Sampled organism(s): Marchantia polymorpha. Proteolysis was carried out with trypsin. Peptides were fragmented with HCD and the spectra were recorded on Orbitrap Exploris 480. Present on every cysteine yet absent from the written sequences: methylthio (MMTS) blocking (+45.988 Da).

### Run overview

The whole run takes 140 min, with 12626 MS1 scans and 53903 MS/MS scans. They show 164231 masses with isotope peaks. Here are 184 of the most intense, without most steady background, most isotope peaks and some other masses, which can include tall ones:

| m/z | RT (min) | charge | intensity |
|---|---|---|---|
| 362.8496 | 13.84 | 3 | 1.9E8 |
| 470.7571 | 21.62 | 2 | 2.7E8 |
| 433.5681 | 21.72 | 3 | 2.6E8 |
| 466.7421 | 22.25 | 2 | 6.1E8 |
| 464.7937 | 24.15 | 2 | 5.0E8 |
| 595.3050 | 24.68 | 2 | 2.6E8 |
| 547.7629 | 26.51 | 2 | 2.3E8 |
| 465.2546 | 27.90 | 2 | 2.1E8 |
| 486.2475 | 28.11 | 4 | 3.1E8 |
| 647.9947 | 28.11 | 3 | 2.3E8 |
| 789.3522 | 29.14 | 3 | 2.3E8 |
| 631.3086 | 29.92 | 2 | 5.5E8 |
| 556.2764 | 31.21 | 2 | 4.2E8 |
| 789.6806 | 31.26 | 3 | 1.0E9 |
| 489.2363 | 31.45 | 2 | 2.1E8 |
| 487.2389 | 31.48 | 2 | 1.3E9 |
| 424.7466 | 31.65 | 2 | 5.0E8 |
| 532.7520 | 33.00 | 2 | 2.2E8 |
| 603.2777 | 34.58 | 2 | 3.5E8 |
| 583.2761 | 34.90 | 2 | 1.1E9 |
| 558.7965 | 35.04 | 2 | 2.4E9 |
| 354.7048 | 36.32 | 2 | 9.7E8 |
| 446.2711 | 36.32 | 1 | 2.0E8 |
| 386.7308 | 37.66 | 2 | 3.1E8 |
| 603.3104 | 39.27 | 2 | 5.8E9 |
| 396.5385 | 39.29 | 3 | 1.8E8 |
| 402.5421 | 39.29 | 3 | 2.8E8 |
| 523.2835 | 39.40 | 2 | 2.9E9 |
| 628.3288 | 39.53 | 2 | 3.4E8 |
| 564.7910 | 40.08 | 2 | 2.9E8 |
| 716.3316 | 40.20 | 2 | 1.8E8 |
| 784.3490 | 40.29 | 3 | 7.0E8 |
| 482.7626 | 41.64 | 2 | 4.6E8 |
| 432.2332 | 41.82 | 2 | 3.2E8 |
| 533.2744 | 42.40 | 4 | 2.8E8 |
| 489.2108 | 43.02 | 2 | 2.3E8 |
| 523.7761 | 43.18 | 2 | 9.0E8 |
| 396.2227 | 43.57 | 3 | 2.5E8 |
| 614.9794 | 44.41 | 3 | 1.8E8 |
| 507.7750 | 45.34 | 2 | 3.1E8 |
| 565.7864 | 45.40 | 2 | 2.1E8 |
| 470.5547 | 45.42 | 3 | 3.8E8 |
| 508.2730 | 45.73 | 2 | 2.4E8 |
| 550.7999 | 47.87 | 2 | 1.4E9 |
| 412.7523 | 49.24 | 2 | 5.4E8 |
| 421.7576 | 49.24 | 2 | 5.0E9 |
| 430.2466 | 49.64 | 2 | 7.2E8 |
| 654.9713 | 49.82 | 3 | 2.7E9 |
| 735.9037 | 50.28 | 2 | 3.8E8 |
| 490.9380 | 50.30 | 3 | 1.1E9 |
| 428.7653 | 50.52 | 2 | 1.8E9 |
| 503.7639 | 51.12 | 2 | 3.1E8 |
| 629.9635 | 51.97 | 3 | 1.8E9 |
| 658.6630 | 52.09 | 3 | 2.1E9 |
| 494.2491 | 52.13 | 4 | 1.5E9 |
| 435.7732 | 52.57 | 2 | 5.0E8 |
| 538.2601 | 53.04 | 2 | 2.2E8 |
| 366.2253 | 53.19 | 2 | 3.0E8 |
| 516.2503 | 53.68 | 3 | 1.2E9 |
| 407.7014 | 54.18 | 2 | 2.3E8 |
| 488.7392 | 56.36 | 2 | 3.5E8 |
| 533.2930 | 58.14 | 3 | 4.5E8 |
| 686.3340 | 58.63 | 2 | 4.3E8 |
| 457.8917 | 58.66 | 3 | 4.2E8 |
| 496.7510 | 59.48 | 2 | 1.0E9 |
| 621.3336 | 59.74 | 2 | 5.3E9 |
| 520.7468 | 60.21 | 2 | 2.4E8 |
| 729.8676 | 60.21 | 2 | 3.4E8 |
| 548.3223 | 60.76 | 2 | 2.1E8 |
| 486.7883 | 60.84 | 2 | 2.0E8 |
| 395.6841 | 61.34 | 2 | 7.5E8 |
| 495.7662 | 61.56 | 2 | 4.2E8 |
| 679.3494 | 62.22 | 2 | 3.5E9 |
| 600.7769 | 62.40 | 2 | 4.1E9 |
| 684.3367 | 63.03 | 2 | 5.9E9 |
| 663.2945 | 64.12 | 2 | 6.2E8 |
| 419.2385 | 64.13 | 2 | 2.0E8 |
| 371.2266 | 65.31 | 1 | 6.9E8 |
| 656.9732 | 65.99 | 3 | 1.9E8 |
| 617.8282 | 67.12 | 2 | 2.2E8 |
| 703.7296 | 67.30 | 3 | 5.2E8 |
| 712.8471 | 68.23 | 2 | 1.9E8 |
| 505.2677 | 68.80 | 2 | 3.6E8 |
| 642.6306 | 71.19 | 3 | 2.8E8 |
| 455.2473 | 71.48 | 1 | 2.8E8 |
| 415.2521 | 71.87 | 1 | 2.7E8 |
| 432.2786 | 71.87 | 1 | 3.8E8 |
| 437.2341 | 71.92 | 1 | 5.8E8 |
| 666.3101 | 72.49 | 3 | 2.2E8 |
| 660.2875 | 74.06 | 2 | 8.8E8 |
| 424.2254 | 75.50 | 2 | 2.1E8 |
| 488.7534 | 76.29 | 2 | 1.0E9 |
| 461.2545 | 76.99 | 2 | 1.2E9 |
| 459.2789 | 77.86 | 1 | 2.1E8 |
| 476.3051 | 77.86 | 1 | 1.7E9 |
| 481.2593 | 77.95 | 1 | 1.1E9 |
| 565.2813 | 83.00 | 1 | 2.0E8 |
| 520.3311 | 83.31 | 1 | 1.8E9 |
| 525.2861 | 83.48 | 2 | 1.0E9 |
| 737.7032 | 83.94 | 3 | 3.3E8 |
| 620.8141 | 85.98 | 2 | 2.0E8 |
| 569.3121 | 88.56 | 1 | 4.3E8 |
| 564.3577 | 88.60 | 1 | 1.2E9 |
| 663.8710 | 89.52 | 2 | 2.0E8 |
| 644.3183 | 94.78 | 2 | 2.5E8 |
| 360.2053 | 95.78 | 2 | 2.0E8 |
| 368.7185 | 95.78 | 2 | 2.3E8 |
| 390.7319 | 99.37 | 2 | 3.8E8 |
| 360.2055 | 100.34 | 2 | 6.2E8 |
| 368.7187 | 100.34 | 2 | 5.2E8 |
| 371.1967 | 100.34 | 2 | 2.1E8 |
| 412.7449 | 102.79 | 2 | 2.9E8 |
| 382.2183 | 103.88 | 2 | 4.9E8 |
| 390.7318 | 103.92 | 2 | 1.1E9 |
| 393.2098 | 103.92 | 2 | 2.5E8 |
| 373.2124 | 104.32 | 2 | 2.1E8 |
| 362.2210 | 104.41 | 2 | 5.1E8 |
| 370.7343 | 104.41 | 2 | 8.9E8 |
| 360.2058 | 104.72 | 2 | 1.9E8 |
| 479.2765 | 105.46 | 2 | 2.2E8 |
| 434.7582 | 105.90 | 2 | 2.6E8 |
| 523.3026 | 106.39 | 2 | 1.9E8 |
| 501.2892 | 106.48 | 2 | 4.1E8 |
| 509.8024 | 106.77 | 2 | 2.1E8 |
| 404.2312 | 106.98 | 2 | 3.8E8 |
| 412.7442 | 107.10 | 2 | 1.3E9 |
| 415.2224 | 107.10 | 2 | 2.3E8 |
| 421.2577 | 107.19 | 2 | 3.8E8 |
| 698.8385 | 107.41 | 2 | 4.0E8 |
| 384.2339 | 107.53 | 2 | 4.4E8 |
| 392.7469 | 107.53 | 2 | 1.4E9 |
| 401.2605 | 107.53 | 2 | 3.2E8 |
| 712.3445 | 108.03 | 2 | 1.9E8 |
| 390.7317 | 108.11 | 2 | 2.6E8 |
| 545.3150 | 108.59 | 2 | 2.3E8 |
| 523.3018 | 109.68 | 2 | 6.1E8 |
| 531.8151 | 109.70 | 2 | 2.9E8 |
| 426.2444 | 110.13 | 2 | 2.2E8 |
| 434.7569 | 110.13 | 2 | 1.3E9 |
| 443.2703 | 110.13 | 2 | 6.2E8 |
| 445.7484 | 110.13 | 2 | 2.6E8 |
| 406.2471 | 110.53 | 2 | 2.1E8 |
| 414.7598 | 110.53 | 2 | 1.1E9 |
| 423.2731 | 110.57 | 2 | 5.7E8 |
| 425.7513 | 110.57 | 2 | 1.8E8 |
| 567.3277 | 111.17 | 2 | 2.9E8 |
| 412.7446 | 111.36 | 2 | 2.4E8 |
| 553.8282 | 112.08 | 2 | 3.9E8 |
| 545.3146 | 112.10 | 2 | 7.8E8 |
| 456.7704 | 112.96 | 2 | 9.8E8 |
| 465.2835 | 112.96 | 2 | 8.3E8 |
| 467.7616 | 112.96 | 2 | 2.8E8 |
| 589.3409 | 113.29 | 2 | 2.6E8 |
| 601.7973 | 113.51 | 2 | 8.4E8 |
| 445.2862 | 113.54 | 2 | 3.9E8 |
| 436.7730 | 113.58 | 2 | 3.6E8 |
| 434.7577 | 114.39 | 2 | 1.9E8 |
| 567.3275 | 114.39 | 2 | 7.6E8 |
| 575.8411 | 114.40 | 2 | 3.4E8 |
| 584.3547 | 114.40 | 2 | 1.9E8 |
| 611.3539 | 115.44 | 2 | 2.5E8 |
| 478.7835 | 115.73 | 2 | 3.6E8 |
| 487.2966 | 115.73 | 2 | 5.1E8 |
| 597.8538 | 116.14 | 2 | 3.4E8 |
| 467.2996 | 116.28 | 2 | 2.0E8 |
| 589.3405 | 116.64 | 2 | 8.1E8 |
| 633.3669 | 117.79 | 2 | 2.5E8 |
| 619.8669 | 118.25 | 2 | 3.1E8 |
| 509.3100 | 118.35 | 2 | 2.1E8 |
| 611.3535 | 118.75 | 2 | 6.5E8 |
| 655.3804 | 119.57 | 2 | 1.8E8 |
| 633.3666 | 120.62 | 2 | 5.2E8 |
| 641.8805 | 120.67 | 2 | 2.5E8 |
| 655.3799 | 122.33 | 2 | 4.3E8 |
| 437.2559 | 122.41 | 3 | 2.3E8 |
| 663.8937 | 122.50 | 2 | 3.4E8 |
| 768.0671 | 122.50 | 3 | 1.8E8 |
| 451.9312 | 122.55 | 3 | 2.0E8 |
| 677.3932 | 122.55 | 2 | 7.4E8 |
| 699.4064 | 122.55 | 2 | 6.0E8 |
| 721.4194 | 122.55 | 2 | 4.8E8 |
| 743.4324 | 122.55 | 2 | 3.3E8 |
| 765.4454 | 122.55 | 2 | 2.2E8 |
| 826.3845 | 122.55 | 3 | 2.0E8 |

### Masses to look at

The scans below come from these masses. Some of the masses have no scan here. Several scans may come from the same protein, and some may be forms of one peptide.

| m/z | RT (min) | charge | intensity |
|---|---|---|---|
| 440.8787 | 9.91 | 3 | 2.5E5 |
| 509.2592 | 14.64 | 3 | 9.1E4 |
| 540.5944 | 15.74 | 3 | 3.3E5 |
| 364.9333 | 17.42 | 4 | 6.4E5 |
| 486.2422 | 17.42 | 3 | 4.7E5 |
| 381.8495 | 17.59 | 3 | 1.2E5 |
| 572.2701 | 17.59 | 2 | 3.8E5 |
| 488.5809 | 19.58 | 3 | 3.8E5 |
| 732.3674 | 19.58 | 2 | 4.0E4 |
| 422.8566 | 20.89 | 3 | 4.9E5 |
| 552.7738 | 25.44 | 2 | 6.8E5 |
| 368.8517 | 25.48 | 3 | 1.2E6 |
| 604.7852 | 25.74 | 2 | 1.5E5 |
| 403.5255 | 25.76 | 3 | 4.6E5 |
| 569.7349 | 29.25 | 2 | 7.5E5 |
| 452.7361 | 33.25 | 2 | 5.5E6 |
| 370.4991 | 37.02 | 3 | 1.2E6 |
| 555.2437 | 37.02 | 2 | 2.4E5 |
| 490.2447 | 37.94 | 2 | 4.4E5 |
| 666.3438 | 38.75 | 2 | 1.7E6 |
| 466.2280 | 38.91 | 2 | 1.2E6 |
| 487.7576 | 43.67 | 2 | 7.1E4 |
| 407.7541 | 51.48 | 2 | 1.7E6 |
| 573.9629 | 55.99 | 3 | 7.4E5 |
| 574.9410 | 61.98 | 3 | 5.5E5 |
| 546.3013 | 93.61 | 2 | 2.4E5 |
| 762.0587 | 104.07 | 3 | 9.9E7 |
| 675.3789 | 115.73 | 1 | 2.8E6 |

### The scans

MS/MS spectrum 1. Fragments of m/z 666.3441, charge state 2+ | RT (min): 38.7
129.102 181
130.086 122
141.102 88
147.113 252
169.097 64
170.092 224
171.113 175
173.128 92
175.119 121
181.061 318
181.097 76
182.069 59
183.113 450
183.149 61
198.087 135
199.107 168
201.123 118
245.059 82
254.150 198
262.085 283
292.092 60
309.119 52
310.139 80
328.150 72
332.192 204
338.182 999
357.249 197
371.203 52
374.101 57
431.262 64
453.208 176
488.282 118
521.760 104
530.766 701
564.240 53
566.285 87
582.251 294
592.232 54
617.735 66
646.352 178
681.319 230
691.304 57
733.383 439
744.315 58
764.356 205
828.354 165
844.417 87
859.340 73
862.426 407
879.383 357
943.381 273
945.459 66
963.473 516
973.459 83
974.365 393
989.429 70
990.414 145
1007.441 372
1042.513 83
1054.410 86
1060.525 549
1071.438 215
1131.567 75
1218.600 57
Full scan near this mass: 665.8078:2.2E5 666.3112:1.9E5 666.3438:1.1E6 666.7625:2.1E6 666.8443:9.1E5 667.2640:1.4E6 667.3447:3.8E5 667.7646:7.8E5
Ranked matches:
  LSAPTESGTGVGQK - 0.99
Peak labels: 530.766: y11^2+, 1060.525: y11, 963.473: y10, 183.113: b2-18, 733.383: y8, 862.426: y9, 147.113: y1, 332.192: y3, 254.150: b3-18, 129.102: y1-18, 646.352: y7, 171.113: int(PT-28), 199.107: int(PT), 130.086: y1-17, 488.282: y5, 201.123: b2, 521.760: y11-18^2+, 173.128: a2, 141.102: int(AP-28), 566.285: y12^2+, 1042.513: y11-18, 310.139: int(PTE-18), 181.097: int(PT-18), 1131.567: y12, 328.150: int(PTE), 945.459: y10-18, 431.262: y4, 169.097: int(AP), 1218.600: y13
Likely also present: NM(ox)QDM(ox)VEDYR [z=2] - 175.119: y1, 262.085: b2, 338.182: y2, 453.208: y3, 582.251: y4, 681.319: y5, 828.354: y6, 943.381: y7, 1071.438: y8

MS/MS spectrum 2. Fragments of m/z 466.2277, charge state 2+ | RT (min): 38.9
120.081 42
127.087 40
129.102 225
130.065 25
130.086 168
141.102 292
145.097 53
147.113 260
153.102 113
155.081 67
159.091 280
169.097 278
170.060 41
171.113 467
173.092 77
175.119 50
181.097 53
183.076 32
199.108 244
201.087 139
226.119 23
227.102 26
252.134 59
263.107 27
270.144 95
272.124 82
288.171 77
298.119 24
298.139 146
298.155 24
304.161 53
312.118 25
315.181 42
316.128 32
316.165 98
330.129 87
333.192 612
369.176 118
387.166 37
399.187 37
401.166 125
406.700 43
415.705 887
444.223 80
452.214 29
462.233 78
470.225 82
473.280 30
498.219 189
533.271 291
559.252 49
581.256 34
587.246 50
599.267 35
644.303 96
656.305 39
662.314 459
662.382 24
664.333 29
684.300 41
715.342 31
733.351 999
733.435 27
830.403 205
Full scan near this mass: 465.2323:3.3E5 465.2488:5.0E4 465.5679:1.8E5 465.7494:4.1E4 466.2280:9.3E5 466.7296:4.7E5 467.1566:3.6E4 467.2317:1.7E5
Ranked matches:
  TPAEAEWK - 0.99
Peak labels: 733.351: y6, 415.705: y7^2+, 333.192: y2, 171.113: a2, 662.314: y5, 141.102: int(PA-28), 533.271: y4, 159.091: W immonium, 169.097: int(PA), 147.113: y1, 199.108: b2, 129.102: y1-18, 830.403: y7, 498.219: int(PAEAE), 130.086: y1-17, 298.139: int(PAE), 201.087: int(AE), 401.166: int(AEAE), 369.176: int(PAEA), 316.165: y2-17, 644.303: y5-18, 270.144: b3, 330.129: int(EAE), 470.225: b5, 272.124: int(AEA), 444.223: y3-18, 462.233: y3, 173.092: int(AE-28), 252.134: b3-18, 181.097: b2-18, 406.700: y7-18^2+, 315.181: y2-18, 684.300: int(PAEAEW), 399.187: b4, 387.166: int(AEW), 599.267: b6, 581.256: b6-18, 183.076: int(AE-18), 316.128: int(EW), 715.342: y6-18, 452.214: b5-18, 312.118: int(EAE-18), 298.119: int(EW-18)

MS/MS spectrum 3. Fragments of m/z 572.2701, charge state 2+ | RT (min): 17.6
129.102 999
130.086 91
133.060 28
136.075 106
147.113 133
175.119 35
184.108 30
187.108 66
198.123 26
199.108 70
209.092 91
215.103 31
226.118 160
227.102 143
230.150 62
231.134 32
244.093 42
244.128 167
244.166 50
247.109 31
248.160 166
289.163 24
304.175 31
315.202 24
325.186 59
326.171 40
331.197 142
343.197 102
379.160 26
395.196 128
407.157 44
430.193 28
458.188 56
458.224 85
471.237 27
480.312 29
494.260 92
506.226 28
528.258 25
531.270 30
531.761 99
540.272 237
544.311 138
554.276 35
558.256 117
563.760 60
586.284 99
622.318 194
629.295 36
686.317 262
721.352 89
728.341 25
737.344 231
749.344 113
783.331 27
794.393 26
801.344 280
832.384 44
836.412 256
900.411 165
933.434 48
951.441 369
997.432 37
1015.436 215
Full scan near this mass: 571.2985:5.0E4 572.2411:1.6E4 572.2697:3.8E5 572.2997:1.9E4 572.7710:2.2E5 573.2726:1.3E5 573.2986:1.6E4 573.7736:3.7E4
Ranked matches:
  KDVDGAYM(ox)TK - 0.99
Peak labels: 129.102: y1-18, 951.441: y9-64, 801.344: y7, 686.317: y6, 836.412: y8-64, 540.272: precursor-64^2+, 737.344: y7-64, 1015.436: y9, 622.318: y6-64, 244.128: b2, 248.160: y2, 900.411: y8, 226.118: b2-18, 227.102: b2-17, 331.197: y3-64, 147.113: y1, 395.196: y3, 558.256: y4, 749.344: b7, 136.075: Y immonium, 343.197: b3, 586.284: b6, 494.260: y4-64, 130.086: y1-17, 721.352: a7, 458.224: b4, 187.108: int(DV-28), 230.150: y2-18, 563.760: precursor-17^2+, 325.186: b3-18, 933.434: b9-64, 407.157: int(DGAY), 832.384: b8-64, 244.093: int(DGA), 326.171: b3-17, 997.432: b9, 629.295: y5, 231.134: y2-17, 215.103: int(DV), 783.331: y7-18, 315.202: a3

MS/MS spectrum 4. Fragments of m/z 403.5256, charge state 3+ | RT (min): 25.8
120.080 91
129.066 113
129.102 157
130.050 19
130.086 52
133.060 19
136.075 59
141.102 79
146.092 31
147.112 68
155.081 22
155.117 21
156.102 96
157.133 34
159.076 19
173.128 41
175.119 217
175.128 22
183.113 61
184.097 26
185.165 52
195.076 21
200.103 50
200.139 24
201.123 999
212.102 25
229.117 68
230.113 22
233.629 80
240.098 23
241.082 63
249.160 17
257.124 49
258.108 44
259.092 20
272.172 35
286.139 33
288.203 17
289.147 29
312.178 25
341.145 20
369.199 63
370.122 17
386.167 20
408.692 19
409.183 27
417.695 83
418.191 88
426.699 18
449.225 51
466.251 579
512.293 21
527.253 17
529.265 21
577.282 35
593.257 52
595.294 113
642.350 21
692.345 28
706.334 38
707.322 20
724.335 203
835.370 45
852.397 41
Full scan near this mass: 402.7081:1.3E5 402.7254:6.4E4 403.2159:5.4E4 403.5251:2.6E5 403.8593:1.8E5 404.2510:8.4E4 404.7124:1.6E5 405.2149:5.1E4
Ranked matches:
  DIGAQEEPGHR - 0.99
Peak labels: 201.123: a2, 466.251: y4, 175.119: y1, 724.335: y6, 595.294: y5, 129.066: int(GA), 418.191: y7-17^2+, 417.695: y7-18^2+, 233.629: y4^2+, 229.117: b2, 241.082: int(EE-18), 369.199: y3, 449.225: y4-17, 200.103: int(AQ), 257.124: int(GAQ), 835.370: y7-17, 258.108: int(QE), 852.397: y7, 577.282: y5-18, 286.139: b3, 289.147: y5-18^2+, 312.178: y2, 240.098: int(QE-18), 155.081: int(PG), 230.113: int(QE-28), 259.092: int(EE), 386.167: int(GAQE), 426.699: y7^2+

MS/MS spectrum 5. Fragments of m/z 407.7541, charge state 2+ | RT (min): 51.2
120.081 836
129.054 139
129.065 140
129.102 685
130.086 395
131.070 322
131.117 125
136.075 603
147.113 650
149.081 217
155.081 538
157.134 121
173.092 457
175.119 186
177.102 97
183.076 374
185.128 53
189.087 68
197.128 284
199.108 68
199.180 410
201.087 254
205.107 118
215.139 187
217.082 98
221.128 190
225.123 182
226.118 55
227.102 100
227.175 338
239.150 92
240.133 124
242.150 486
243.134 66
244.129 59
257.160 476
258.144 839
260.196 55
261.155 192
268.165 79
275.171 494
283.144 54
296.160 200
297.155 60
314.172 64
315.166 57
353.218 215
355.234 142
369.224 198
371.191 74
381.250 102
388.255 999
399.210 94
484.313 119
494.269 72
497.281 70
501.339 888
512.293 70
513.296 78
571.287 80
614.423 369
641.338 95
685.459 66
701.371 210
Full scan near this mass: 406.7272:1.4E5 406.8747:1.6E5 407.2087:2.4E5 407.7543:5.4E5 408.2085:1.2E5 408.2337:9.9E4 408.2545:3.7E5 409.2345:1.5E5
Ranked matches:
  EALLLQK - 0.95
Peak labels: 388.255: y3, 501.339: y4, 258.144: y2-17, 129.102: y1-18, 147.113: y1, 275.171: y2, 257.160: y2-18, 173.092: a2, 130.086: y1-17, 183.076: b2-18, 614.423: y5, 201.087: b2, 296.160: b3-18, 355.234: int(LLQ), 484.313: y4-17, 685.459: y6, 314.172: b3

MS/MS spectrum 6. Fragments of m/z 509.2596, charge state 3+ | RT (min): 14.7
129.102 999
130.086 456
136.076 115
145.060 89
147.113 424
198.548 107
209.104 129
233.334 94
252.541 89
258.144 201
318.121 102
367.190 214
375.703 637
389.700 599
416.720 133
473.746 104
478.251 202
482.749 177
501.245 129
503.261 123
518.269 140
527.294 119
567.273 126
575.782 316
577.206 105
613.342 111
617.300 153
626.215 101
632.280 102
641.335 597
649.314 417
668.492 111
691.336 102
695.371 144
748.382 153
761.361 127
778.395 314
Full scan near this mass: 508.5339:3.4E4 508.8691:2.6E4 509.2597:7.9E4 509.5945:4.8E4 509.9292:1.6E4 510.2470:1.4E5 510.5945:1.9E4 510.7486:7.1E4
Ranked matches:
  RIEQNHVSADTQK - 0.99
Peak labels: 129.102: y1-18, 389.700: b6^2+, 641.335: b5, 130.086: y1-17, 147.113: y1, 649.314: y6, 575.782: b10^2+, 778.395: b6, 258.144: y2-17, 482.749: b8^2+, 748.382: y7, 617.300: b11-18^2+, 518.269: b9^2+, 761.361: b6-17, 567.273: b10-17^2+, 503.261: precursor-18^3+, 527.294: b4, 613.342: a5, 473.746: b8-18^2+

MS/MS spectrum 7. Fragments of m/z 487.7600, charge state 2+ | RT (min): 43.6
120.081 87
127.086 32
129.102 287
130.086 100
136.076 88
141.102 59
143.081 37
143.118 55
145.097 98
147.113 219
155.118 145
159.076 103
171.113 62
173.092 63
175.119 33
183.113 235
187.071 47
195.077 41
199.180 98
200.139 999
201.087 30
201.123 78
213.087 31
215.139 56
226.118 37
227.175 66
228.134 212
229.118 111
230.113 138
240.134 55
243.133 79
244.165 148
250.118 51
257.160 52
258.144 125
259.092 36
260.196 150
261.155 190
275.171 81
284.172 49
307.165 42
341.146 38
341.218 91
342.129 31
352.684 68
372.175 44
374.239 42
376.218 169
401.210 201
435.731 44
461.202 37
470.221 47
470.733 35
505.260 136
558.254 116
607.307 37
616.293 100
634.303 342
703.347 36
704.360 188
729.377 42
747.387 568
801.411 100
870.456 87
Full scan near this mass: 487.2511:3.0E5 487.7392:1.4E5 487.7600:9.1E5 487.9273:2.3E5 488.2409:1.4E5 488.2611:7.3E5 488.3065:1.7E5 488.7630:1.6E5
Ranked matches:
  NLLEETQK - 0.99
Peak labels: 200.139: a2, 747.387: y6, 634.303: y5, 129.102: y1-18, 147.113: y1, 228.134: b2, 376.218: y3, 230.113: int(TQ), 505.260: y4, 258.144: y2-17, 616.293: y5-18, 130.086: y1-17, 199.180: int(LL-28), 341.218: b3, 275.171: y2, 243.133: int(LE), 227.175: int(LL), 215.139: int(LE-28), 257.160: y2-18, 372.175: int(LEE), 729.377: y6-18, 259.092: int(EE)

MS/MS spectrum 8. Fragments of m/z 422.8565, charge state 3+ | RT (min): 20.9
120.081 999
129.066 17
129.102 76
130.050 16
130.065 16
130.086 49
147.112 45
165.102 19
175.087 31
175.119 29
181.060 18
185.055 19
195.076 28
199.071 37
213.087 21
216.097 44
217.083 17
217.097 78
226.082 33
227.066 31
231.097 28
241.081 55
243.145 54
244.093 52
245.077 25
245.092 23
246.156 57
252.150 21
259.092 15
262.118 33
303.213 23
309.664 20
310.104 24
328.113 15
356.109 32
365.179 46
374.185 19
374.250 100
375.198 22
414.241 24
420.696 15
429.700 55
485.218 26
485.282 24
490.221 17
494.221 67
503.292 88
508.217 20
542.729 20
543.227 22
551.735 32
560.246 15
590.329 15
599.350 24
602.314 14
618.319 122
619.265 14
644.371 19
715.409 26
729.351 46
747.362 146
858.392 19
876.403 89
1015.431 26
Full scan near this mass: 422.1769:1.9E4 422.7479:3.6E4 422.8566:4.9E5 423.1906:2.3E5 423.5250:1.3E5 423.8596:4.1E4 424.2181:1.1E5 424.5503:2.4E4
Ranked matches:
  FNEEEDEARK - 0.99
Peak labels: 120.081: F immonium, 747.362: y6, 618.319: y5, 374.250: y3, 876.403: y7, 503.292: y4, 129.102: y1-18, 494.221: y8-18^2+, 241.081: int(EE-18), 429.700: y7-18^2+, 243.145: y4-18^2+, 244.093: int(NE), 130.086: y1-17, 365.179: y6-18^2+, 729.351: y6-18, 147.112: y1, 216.097: int(NE-28), 262.118: b2, 226.082: int(NE-18), 227.066: int(ED-18), 231.097: int(EE-28), 245.077: int(ED), 485.282: y4-18, 245.092: b2-17, 303.213: y2, 252.150: y4^2+, 309.664: y5^2+, 858.392: y7-18, 374.185: y6^2+, 217.083: int(ED-28), 560.246: y9^2+, 259.092: int(EE)

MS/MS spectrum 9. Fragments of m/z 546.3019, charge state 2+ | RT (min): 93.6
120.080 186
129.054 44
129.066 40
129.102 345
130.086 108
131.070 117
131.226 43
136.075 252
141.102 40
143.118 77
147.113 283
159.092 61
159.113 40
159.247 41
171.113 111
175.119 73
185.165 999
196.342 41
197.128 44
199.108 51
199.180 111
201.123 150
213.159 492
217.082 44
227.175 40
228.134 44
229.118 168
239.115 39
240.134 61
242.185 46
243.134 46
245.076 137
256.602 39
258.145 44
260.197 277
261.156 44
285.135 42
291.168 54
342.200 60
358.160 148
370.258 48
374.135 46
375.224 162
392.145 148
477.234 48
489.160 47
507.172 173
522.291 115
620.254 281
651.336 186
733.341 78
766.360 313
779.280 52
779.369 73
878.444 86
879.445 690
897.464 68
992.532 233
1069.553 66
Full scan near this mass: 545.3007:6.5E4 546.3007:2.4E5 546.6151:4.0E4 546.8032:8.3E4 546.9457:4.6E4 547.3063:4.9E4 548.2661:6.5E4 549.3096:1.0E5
Ranked matches:
  VLLDEFDIK - 0.99
Peak labels: 185.165: a2, 879.445: y7, 213.159: b2, 129.102: y1-18, 766.360: y6, 147.113: y1, 260.197: y2, 992.532: y8, 651.336: y5, 120.080: F immonium, 507.172: int(DEFD), 229.118: int(LD), 375.224: y3, 201.123: int(LD-28), 392.145: int(DEF), 358.160: int(LDE), 245.076: int(DE), 522.291: y4, 199.180: int(LL-28), 130.086: y1-17, 342.200: int(LLD), 242.185: y2-18, 374.135: int(DEF-18), 217.082: int(DE-28), 227.175: int(LL)

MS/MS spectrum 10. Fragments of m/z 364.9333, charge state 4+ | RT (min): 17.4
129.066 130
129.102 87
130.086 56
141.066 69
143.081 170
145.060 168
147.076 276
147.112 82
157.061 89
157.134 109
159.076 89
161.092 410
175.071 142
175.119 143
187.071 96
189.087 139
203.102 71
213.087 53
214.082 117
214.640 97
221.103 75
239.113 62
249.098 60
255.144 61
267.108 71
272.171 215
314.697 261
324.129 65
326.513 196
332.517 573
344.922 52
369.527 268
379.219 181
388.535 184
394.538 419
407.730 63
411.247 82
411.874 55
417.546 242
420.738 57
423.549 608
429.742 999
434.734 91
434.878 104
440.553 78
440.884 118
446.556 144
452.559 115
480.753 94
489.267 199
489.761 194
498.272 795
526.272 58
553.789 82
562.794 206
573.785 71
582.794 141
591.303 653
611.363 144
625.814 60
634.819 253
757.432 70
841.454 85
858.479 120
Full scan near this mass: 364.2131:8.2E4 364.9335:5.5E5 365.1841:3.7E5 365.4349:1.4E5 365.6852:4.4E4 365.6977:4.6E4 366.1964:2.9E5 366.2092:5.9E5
Ranked matches:
  TSSGEHTESLRPR - 0.99
Peak labels: 429.742: y7^2+, 498.272: y8^2+, 591.303: y10^2+, 423.549: y11^3+, 332.517: y8^3+, 394.538: y10^3+, 161.092: a2, 147.076: int(SS-28), 314.697: y5^2+, 634.819: y11^2+, 272.171: y2, 562.794: y9^2+, 489.267: y8-18^2+, 489.761: y8-17^2+, 379.219: y6^2+, 145.060: int(SG), 611.363: y5-17, 175.119: y1, 175.071: int(SS), 582.794: y10-17^2+, 189.087: b2, 858.479: y7, 452.559: y12^3+, 214.640: y3^2+, 187.071: int(GE), 157.061: int(SS-18), 159.076: int(GE-28), 841.454: y7-17, 411.247: y3-17, 553.789: y9-18^2+, 221.103: int(HT-18), 267.108: int(EH), 757.432: y6, 324.129: int(GEH), 239.113: int(HT), 255.144: y2-17, 249.098: int(EH-18), 625.814: y11-18^2+, 420.738: y7-18^2+

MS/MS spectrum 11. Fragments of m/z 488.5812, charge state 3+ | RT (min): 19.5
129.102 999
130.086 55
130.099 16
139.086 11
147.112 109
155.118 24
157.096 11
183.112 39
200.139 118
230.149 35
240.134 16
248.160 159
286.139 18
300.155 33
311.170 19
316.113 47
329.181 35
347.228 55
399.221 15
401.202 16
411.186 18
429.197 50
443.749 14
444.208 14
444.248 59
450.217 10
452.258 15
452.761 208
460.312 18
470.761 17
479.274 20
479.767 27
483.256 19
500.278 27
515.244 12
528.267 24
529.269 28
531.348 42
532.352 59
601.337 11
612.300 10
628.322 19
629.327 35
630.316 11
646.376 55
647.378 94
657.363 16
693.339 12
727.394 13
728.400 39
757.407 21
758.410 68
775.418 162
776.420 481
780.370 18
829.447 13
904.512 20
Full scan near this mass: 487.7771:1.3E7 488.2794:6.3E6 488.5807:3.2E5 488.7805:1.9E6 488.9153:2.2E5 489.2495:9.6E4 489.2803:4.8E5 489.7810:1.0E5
Ranked matches:
  KLSGNPSSSGVSSEK - 0.90
Peak labels: 129.102: y1-18, 147.112: y1, 130.086: y1-17, 500.278: b5, 483.256: b5-17, 780.370: y8, 693.339: y7, 450.217: y4
Likely also present: AKEDALVTK [z=2] - 200.139: b2, 248.160: y2, 329.181: b3, 347.228: y3, 444.208: b4, 460.312: y4, 515.244: b5, 531.348: y5, 646.376: y6, 727.394: b7, 775.418: y7

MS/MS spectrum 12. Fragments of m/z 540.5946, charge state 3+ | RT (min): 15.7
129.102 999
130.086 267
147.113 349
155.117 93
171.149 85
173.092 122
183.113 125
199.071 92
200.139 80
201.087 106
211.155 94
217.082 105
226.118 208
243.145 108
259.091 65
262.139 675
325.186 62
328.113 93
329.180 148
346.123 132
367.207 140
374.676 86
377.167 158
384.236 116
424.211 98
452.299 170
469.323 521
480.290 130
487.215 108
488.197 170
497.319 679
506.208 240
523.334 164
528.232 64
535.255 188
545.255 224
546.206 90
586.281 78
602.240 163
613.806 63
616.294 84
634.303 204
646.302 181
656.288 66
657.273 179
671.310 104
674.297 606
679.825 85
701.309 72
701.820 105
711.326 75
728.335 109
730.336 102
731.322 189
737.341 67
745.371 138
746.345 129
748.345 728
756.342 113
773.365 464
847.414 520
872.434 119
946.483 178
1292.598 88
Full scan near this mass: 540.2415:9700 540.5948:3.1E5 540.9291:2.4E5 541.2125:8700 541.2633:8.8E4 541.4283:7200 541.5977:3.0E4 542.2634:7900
Ranked matches:
  KAESEEVVNKEDDK - 0.99
Peak labels: 129.102: y1-18, 748.345: y6, 262.139: y2, 674.297: b6, 847.414: y7, 773.365: b7, 147.113: y1, 130.086: y1-17, 506.208: y4, 545.255: b5, 634.303: y5, 731.322: y6-17, 646.302: y11^2+, 657.273: b6-17, 946.483: y8, 488.197: y4-18, 377.167: y3, 329.180: b3, 745.371: a7, 346.123: int(ESE), 746.345: y13^2+, 183.113: b2-17, 173.092: int(AE-28), 872.434: b8, 756.342: b7-17, 728.335: b13-18^2+, 487.215: int(NKED), 243.145: int(NK), 201.087: int(AE), 217.082: int(ES), 701.820: y12-18^2+, 671.310: b12-17^2+, 730.336: y6-18, 424.211: y7^2+, 328.113: int(ESE-18), 199.071: int(ES-18), 374.676: y6^2+, 679.825: b12^2+, 616.294: y5-18, 200.139: b2, 737.341: b13^2+, 656.288: b6-18, 259.091: int(EE), 528.232: b5-17

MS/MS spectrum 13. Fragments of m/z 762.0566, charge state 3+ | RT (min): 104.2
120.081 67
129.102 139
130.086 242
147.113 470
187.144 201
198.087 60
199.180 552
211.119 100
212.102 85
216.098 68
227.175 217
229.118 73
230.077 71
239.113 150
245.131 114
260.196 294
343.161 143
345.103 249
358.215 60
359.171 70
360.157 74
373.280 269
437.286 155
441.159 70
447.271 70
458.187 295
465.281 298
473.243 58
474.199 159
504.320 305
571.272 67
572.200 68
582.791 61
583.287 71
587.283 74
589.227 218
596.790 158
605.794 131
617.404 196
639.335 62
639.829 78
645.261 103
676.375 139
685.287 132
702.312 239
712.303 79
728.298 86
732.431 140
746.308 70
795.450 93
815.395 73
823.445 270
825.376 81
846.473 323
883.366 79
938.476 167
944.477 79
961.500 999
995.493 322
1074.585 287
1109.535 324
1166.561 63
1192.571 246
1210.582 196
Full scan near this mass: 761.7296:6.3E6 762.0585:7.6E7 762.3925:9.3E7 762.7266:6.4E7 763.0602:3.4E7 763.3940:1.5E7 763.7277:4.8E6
Ranked matches: unidentified

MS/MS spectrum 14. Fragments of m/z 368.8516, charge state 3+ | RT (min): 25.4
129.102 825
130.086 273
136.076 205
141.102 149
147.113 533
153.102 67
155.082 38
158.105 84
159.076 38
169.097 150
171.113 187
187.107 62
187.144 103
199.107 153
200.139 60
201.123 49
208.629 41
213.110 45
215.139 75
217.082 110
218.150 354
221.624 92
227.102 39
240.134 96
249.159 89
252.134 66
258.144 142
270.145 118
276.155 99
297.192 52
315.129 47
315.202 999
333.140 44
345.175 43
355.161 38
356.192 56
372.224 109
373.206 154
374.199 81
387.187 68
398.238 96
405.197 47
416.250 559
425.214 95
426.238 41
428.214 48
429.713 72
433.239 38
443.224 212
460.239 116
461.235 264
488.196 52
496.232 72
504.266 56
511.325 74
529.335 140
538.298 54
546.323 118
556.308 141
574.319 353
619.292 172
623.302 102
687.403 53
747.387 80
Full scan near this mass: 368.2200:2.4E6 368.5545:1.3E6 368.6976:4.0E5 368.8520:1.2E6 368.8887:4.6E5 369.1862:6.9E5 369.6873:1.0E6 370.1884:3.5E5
Ranked matches:
  IDEKDVEEK - 0.99
Peak labels: 129.102: y1-18, 147.113: y1, 130.086: y1-17, 619.292: y5, 258.144: y2-18, 276.155: y2, 374.199: y6^2+, 747.387: y6, 429.713: y7-18^2+, 496.232: y8^2+, 387.187: y3-18, 504.266: y4, 201.123: a2, 405.197: y3
Likely also present: KTGSSLITPAK [z=3] - 218.150: y2, 315.202: y3, 416.250: y4, 461.235: b5, 529.335: y5, 574.319: b6, 687.403: b7

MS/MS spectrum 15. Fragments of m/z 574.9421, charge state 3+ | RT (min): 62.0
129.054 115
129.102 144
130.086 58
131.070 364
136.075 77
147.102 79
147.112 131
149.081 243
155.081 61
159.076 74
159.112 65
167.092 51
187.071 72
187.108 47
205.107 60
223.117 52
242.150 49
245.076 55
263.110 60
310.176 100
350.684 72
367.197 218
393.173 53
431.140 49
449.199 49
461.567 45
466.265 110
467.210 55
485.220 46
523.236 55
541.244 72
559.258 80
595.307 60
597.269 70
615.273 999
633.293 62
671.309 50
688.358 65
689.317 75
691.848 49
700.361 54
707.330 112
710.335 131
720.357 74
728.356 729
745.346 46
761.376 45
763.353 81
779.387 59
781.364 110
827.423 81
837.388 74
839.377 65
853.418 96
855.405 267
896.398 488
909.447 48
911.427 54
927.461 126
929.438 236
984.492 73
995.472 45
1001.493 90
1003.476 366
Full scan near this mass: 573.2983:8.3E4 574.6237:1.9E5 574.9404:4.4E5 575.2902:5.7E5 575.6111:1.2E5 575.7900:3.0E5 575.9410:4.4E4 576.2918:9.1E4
Ranked matches:
  LRDDDLVGEDEVGYK - 0.99
Peak labels: 615.273: b5, 728.356: b6, 896.398: y8, 367.197: y3, 129.102: y1-18, 710.335: y6, 147.112: y1, 707.330: b13^2+, 466.265: y4, 310.176: y2, 827.423: b7, 136.075: Y immonium, 159.076: int(GE-28), 187.071: int(GE), 839.377: y7, 595.307: y5, 130.086: y1-17, 245.076: int(ED), 700.361: a6, 449.199: int(EVGY), 431.140: int(GEDE), 995.472: y9

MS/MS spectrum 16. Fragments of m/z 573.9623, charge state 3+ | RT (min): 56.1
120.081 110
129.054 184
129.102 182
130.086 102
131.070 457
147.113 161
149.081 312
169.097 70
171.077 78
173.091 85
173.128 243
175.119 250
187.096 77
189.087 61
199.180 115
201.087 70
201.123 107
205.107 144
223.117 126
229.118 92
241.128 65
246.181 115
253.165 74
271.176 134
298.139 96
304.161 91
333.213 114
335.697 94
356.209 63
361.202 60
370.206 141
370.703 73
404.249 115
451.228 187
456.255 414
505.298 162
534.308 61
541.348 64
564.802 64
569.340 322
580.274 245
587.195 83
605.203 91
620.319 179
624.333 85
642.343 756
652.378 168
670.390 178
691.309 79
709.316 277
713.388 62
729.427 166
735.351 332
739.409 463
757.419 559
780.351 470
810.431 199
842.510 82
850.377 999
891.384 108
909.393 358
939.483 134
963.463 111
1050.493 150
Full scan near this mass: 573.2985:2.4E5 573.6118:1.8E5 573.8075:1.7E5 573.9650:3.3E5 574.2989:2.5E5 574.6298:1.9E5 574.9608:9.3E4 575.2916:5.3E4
Ranked matches:
  LRGEITSLDDDTASVK - 0.99
Peak labels: 850.377: y8, 757.419: b7, 739.409: b7-18, 456.255: b4, 735.351: y7, 569.340: b5, 173.128: int(SL-28), 129.102: y1-18, 620.319: y6, 670.390: b6, 652.378: b6-18, 729.427: a7, 505.298: y5, 147.113: y1, 1050.493: y10, 370.206: b7-18^2+, 246.181: y2, 404.249: y4, 333.213: y3, 963.463: y9, 201.123: int(SL), 130.086: y1-17, 335.697: b6^2+, 229.118: int(LD), 173.091: int(TA), 171.077: int(TS-18), 253.165: b2-17, 370.703: b7-17^2+, 541.348: a5, 189.087: int(TS)

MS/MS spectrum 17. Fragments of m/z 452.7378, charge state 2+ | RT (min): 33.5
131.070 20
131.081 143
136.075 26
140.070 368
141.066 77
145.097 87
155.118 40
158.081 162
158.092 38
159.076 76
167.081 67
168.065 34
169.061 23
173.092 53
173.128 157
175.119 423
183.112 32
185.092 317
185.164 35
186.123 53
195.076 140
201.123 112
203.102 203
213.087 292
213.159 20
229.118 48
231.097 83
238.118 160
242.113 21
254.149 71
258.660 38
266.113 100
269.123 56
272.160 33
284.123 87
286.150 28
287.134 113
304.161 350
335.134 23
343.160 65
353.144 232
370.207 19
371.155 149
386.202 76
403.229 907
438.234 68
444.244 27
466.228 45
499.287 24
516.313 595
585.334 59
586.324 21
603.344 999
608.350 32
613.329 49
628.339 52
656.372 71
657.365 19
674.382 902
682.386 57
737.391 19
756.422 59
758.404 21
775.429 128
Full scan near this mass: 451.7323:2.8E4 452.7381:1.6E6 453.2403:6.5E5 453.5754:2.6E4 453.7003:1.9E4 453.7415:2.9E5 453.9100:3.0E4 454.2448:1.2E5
Ranked matches:
  ETASLVER - 0.99
Peak labels: 603.344: y5, 403.229: y3, 674.382: y6, 516.313: y4, 175.119: y1, 304.161: y2, 213.087: b2-18, 203.102: a2, 173.128: int(SL-28), 371.155: b4-18, 131.081: int(AS-28), 775.429: y7, 287.134: y2-17, 201.123: int(SL), 145.097: int(TA-28), 284.123: b3-18, 231.097: b2, 141.066: int(AS-18), 159.076: int(AS), 386.202: y3-17, 254.149: int(ASL-18), 656.372: y6-18, 585.334: y5-18, 173.092: int(TA), 229.118: int(VE), 258.660: y4^2+, 158.092: y1-17, 185.164: int(LV-28), 272.160: int(ASL), 183.112: int(SL-18), 286.150: y2-18, 499.287: y4-17, 758.404: y7-17, 586.324: y5-17, 213.159: int(LV)

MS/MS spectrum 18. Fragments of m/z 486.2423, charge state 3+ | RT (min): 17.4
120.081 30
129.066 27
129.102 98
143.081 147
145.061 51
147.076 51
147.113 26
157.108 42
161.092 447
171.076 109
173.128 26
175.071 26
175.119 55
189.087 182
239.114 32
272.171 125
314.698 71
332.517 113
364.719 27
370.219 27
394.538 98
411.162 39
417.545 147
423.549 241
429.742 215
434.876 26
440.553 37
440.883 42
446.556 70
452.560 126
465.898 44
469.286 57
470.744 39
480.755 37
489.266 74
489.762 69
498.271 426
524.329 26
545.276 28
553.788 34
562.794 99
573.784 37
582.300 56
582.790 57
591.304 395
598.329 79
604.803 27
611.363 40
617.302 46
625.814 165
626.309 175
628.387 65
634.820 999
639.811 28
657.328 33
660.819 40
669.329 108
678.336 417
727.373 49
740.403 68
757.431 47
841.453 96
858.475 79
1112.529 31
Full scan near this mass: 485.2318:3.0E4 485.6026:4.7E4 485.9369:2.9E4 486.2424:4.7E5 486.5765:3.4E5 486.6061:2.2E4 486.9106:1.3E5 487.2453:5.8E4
The same neutral mass as scan 10, at another charge and at about the same time. The peaks in common include scan 10's y7^2+, y8^2+, y9^2+, y10^2+, y10^3+, y11^2+, y11^3+ and y12^3+.
Ranked matches:
  TSSGEHTESLRPR - 0.99
Peak labels: 634.820: y11^2+, 161.092: a2, 498.271: y8^2+, 678.336: y12^2+, 591.304: y10^2+, 423.549: y11^3+, 429.742: y7^2+, 189.087: b2, 626.309: y11-17^2+, 625.814: y11-18^2+, 452.560: y12^3+, 272.171: y2, 171.076: b2-18, 669.329: y12-18^2+, 562.794: y9^2+, 394.538: y10^3+, 841.453: y7-17, 858.475: y7, 489.266: y8-18^2+, 314.698: y5^2+, 489.762: y8-17^2+, 740.403: y6-17, 628.387: y5, 582.790: y10-17^2+, 582.300: y10-18^2+, 175.119: y1, 145.061: int(SG), 147.076: int(SS-28), 757.431: y6, 157.108: y1-18, 611.363: y5-17, 411.162: int(SGEH), 553.788: y9-18^2+, 239.114: int(HT), 175.071: int(SS), 524.329: y4-17

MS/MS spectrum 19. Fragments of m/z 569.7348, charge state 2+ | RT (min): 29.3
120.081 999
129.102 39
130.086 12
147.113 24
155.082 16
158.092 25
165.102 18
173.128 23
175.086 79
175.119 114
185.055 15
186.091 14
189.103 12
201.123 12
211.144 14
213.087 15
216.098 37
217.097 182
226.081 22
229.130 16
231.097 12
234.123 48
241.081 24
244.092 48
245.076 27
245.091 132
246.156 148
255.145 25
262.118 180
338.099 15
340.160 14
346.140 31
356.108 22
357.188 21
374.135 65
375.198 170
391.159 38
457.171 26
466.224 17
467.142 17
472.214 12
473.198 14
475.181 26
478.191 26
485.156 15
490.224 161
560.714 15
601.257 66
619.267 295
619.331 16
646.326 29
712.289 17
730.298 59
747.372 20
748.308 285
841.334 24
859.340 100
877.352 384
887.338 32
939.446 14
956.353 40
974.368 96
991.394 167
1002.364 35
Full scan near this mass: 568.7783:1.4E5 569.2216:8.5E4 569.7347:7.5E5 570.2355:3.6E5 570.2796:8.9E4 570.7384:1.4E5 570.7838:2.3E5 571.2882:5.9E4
Compared with scan 8, this peptide measures about 128.09 Da lighter. Recurring here: that scan's b2. Shifted by that mass: that scan's y2 to 175.119 (y1 here), y3 to 246.156 (y2 here), y4 to 375.198 (y3 here), y5 to 490.224 (y4 here), y6 to 619.267 (y5 here).
Ranked matches:
  FNEEEDEAR - 0.99
Peak labels: 120.081: F immonium, 877.352: y7, 619.267: y5, 748.308: y6, 262.118: b2, 375.198: y3, 991.394: y8, 490.224: y4, 246.156: y2, 245.091: b2-17, 175.119: y1, 859.340: y7-18, 974.368: y8-17, 601.257: y5-18, 374.135: b3-17, 730.298: y6-18, 244.092: int(NE), 234.123: a2, 391.159: b3, 216.098: int(NE-28), 245.076: int(ED), 158.092: y1-17, 226.081: int(NE-18), 357.188: y3-18, 229.130: y2-17, 473.198: y4-17, 472.214: y4-18

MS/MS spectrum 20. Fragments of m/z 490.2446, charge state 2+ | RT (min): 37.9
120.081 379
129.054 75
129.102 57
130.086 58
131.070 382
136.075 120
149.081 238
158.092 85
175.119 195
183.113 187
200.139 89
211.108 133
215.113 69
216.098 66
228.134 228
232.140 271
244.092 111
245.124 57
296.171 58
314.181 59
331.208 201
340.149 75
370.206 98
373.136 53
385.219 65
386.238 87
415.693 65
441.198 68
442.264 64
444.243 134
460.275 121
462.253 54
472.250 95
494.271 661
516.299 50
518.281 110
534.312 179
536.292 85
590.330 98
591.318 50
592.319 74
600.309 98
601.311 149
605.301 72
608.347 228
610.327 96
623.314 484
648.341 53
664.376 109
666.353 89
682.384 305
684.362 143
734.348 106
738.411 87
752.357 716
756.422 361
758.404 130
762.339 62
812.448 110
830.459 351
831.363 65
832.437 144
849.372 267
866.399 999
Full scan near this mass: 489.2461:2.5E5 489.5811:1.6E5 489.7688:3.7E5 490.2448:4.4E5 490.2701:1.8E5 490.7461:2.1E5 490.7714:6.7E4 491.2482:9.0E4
Ranked matches:
  INEEYVGR - 0.99
Peak labels: 866.399: y7, 752.357: y6, 494.271: y4, 623.314: y5, 232.140: y2, 849.372: y7-17, 228.134: b2, 331.208: y3, 175.119: y1, 211.108: b2-17, 136.075: Y immonium, 244.092: int(NE), 734.348: y6-18, 200.139: a2, 158.092: y1-17, 340.149: b3-17, 605.301: y5-18, 215.113: y2-17, 216.098: int(NE-28), 314.181: y3-17, 373.136: int(NEE)

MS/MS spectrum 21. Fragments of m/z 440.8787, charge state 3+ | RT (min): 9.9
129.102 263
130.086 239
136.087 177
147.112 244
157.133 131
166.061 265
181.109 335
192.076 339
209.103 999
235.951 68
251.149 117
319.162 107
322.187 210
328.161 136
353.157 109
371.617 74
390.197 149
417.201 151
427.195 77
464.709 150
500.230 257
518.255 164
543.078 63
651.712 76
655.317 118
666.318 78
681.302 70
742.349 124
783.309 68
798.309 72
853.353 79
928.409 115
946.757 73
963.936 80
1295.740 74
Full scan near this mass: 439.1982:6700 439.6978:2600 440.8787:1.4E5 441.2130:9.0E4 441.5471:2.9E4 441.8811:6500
Ranked matches:
  AHLAGESHQAGDK - 0.99
Peak labels: 209.103: b2, 181.109: a2, 129.102: y1-18, 500.230: y10^2+, 147.112: y1, 130.086: y1-17, 322.187: b3, 518.255: y5, 417.201: y12^3+, 464.709: y9^2+, 390.197: y4, 328.161: y6^2+, 742.349: y7, 655.317: y6, 251.149: int(HL), 928.409: y9, 353.157: int(SHQ), 319.162: y3, 666.318: b7, 427.195: y8-18^2+

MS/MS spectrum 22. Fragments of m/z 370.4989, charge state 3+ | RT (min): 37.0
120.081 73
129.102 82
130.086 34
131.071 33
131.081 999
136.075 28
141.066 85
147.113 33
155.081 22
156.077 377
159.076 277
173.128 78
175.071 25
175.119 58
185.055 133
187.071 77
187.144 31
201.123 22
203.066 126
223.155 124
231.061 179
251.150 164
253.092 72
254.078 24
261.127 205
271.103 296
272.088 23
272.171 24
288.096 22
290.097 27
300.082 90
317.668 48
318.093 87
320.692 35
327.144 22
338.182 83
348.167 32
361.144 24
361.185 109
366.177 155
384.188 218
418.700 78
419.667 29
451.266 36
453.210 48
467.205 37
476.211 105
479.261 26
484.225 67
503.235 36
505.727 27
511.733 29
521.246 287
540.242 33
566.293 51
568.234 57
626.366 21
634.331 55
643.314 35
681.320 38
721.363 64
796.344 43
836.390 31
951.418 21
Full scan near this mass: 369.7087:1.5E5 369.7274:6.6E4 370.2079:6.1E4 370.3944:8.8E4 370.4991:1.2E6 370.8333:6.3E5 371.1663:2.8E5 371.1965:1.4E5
Ranked matches:
  SADDSLHIDH - 0.99
Peak labels: 131.081: a2, 156.077: y1, 271.103: y2, 521.246: y4, 159.076: b2, 384.188: y3, 261.127: y4^2+, 231.061: int(DD), 251.150: int(LH), 366.177: y3-18, 185.055: int(DS-18), 203.066: int(DS), 223.155: int(LH-28), 361.185: y6^2+, 476.211: y8^2+, 300.082: int(DDS-18), 318.093: int(DDS), 141.066: b2-18, 338.182: int(SLH), 173.128: int(SL-28), 418.700: y7^2+, 187.071: int(AD), 253.092: y2-18, 721.363: y6, 634.331: y5, 453.210: int(DSLH), 317.668: y5^2+, 467.205: y8-18^2+, 451.266: int(SLHI), 503.235: y4-18, 836.390: y7, 511.733: y9^2+, 479.261: int(LHID), 175.071: int(DS-28), 201.123: int(SL), 951.418: y8

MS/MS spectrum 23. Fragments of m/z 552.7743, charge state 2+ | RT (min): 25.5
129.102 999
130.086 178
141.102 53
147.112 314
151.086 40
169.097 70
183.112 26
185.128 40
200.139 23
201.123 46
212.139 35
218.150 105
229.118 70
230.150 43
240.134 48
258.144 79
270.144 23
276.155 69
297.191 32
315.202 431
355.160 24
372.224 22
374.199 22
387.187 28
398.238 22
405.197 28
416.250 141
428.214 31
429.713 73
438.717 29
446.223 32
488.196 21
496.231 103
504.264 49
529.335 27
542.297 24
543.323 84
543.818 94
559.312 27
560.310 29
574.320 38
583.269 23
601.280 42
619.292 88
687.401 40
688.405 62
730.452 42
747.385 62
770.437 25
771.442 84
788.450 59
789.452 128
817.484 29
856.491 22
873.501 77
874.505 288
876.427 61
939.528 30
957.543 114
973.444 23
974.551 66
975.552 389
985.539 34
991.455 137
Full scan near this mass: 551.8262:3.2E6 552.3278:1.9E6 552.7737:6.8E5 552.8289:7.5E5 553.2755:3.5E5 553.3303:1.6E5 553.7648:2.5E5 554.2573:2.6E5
Same neutral mass as scan 14, in a different charge state and at about the same time. Shared peaks include scan 14's y1, y2, y3, y4, y5, y6, y6^2+ and y8^2+.
Ranked matches:
  IDEKDVEEK - 0.99
Peak labels: 129.102: y1-18, 147.112: y1, 130.086: y1-17, 991.455: y8, 496.231: y8^2+, 619.292: y5, 258.144: y2-18, 429.713: y7-18^2+, 229.118: b2, 276.155: y2, 747.385: y6, 876.427: y7, 504.264: y4, 201.123: a2, 601.280: b5, 438.717: y7^2+, 405.197: y3, 387.187: y3-18, 583.269: b5-18, 973.444: y8-18, 374.199: y6^2+, 488.196: int(DEKD)
Likely also present: KTGSSLITPAK [z=2] - 218.150: y2, 230.150: b2, 315.202: y3, 416.250: y4, 529.335: y5, 574.320: b6, 687.401: b7, 788.450: b8, 873.501: y9, 974.551: y10

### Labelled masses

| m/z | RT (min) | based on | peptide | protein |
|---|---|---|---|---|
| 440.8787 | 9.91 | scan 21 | AHLAGESHQAGDK | Uncharacterized protein (A0AAF6AMJ4) |
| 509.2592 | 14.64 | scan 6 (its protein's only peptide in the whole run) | RIEQNHVSADTQK | E3 ubiquitin protein ligase (A0A176WG06) (rests on one peptide) |
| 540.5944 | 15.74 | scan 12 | KAESEEVVNKEDDK | ARID domain-containing protein (A0A176WG42) |
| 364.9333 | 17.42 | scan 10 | TSSGEHTESLRPR | ARID domain-containing protein (A0A176WG42) |
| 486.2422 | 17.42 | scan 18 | TSSGEHTESLRPR | ARID domain-containing protein (A0A176WG42) |
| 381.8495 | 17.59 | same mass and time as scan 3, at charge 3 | KDVDGAYM(ox)TK | KRT1 of Homo sapiens (or a close relative), a contaminant |
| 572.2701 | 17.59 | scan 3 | KDVDGAYM(ox)TK | KRT1 of Homo sapiens (or a close relative), a contaminant |
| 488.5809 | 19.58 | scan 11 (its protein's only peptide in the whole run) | KLSGNPSSSGVSSEK | polynucleotide adenylyltransferase (A0A176WRZ7) (rests on one peptide) |
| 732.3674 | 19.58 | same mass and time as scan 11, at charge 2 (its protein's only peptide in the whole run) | KLSGNPSSSGVSSEK | polynucleotide adenylyltransferase (A0A176WRZ7) (rests on one peptide) |
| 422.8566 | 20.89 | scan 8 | FNEEEDEARK | RNA helicase (A0AAF6AMB0) |
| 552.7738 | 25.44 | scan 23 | IDEKDVEEK | ARID domain-containing protein (A0A176WG42) |
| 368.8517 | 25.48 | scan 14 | IDEKDVEEK | ARID domain-containing protein (A0A176WG42) |
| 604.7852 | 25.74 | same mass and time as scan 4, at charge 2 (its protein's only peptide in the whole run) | DIGAQEEPGHR | J domain-containing protein (A0A176VUU3) (rests on one peptide) |
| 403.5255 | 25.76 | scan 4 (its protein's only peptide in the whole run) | DIGAQEEPGHR | J domain-containing protein (A0A176VUU3) (rests on one peptide) |
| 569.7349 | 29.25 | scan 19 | FNEEEDEAR | RNA helicase (A0AAF6AMB0) |
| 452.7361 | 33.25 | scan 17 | ETASLVER | ARID domain-containing protein (A0A176WG42) |
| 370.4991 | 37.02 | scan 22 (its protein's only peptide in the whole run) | SADDSLHIDH | Mannosyltransferase (A0A176W7Z1) (rests on one peptide) |
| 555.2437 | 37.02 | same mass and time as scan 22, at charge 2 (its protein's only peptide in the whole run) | SADDSLHIDH | Mannosyltransferase (A0A176W7Z1) (rests on one peptide) |
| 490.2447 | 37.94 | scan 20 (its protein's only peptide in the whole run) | INEEYVGR | carotenoid 9,10-dioxygenase (A0A176WMU8) (rests on one peptide) |
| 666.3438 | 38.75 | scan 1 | LSAPTESGTGVGQK | RNA helicase (A0AAF6AMB0) |
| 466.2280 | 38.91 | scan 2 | TPAEAEWK | Rhodanese domain-containing protein (A0A176W2N4) |
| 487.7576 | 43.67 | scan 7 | NLLEETQK | Uncharacterized protein (A0AAF6AMJ4) |
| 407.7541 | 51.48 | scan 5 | EALLLQK | Rhodanese domain-containing protein (A0A176W2N4) |
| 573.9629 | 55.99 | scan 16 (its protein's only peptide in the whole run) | LRGEITSLDDDTASVK | Plasma membrane ATPase (A0AAF6B023) (rests on one peptide) |
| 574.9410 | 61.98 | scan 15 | LRDDDLVGEDEVGYK | RNA helicase (A0AAF6AMB0) |
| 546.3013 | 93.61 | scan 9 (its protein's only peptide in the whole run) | VLLDEFDIK | Uncharacterized protein (A0A176W9K6) (rests on one peptide) |
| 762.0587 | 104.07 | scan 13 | unlabelled | - |
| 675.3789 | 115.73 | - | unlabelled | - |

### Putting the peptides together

- Scans 1, 8, 15 and 19: 4 peptides of RNA helicase (Mp_1g06750, A0AAF6AMB0). These scans cover residues 353-367, 398-411 and 942-951 of its 1242 residues.
- Scans 2 and 5: 2 peptides of Rhodanese domain-containing protein (AXG93_2817s1230, A0A176W2N4). These scans cover residues 80-87 and 105-111 of its 248 residues.
- Scans 7 and 21: 2 peptides of Uncharacterized protein (Mp_1g07380, A0AAF6AMJ4). These scans cover residues 431-443 and 568-575 of its 3308 residues.
- Scans 10, 12, 14, 17, 18 and 23: 4 peptides of ARID domain-containing protein (AXG93_1962s1690, A0A176WG42). These scans cover residues 37-49, 66-79, 86-94 and 407-414 of its 849 residues.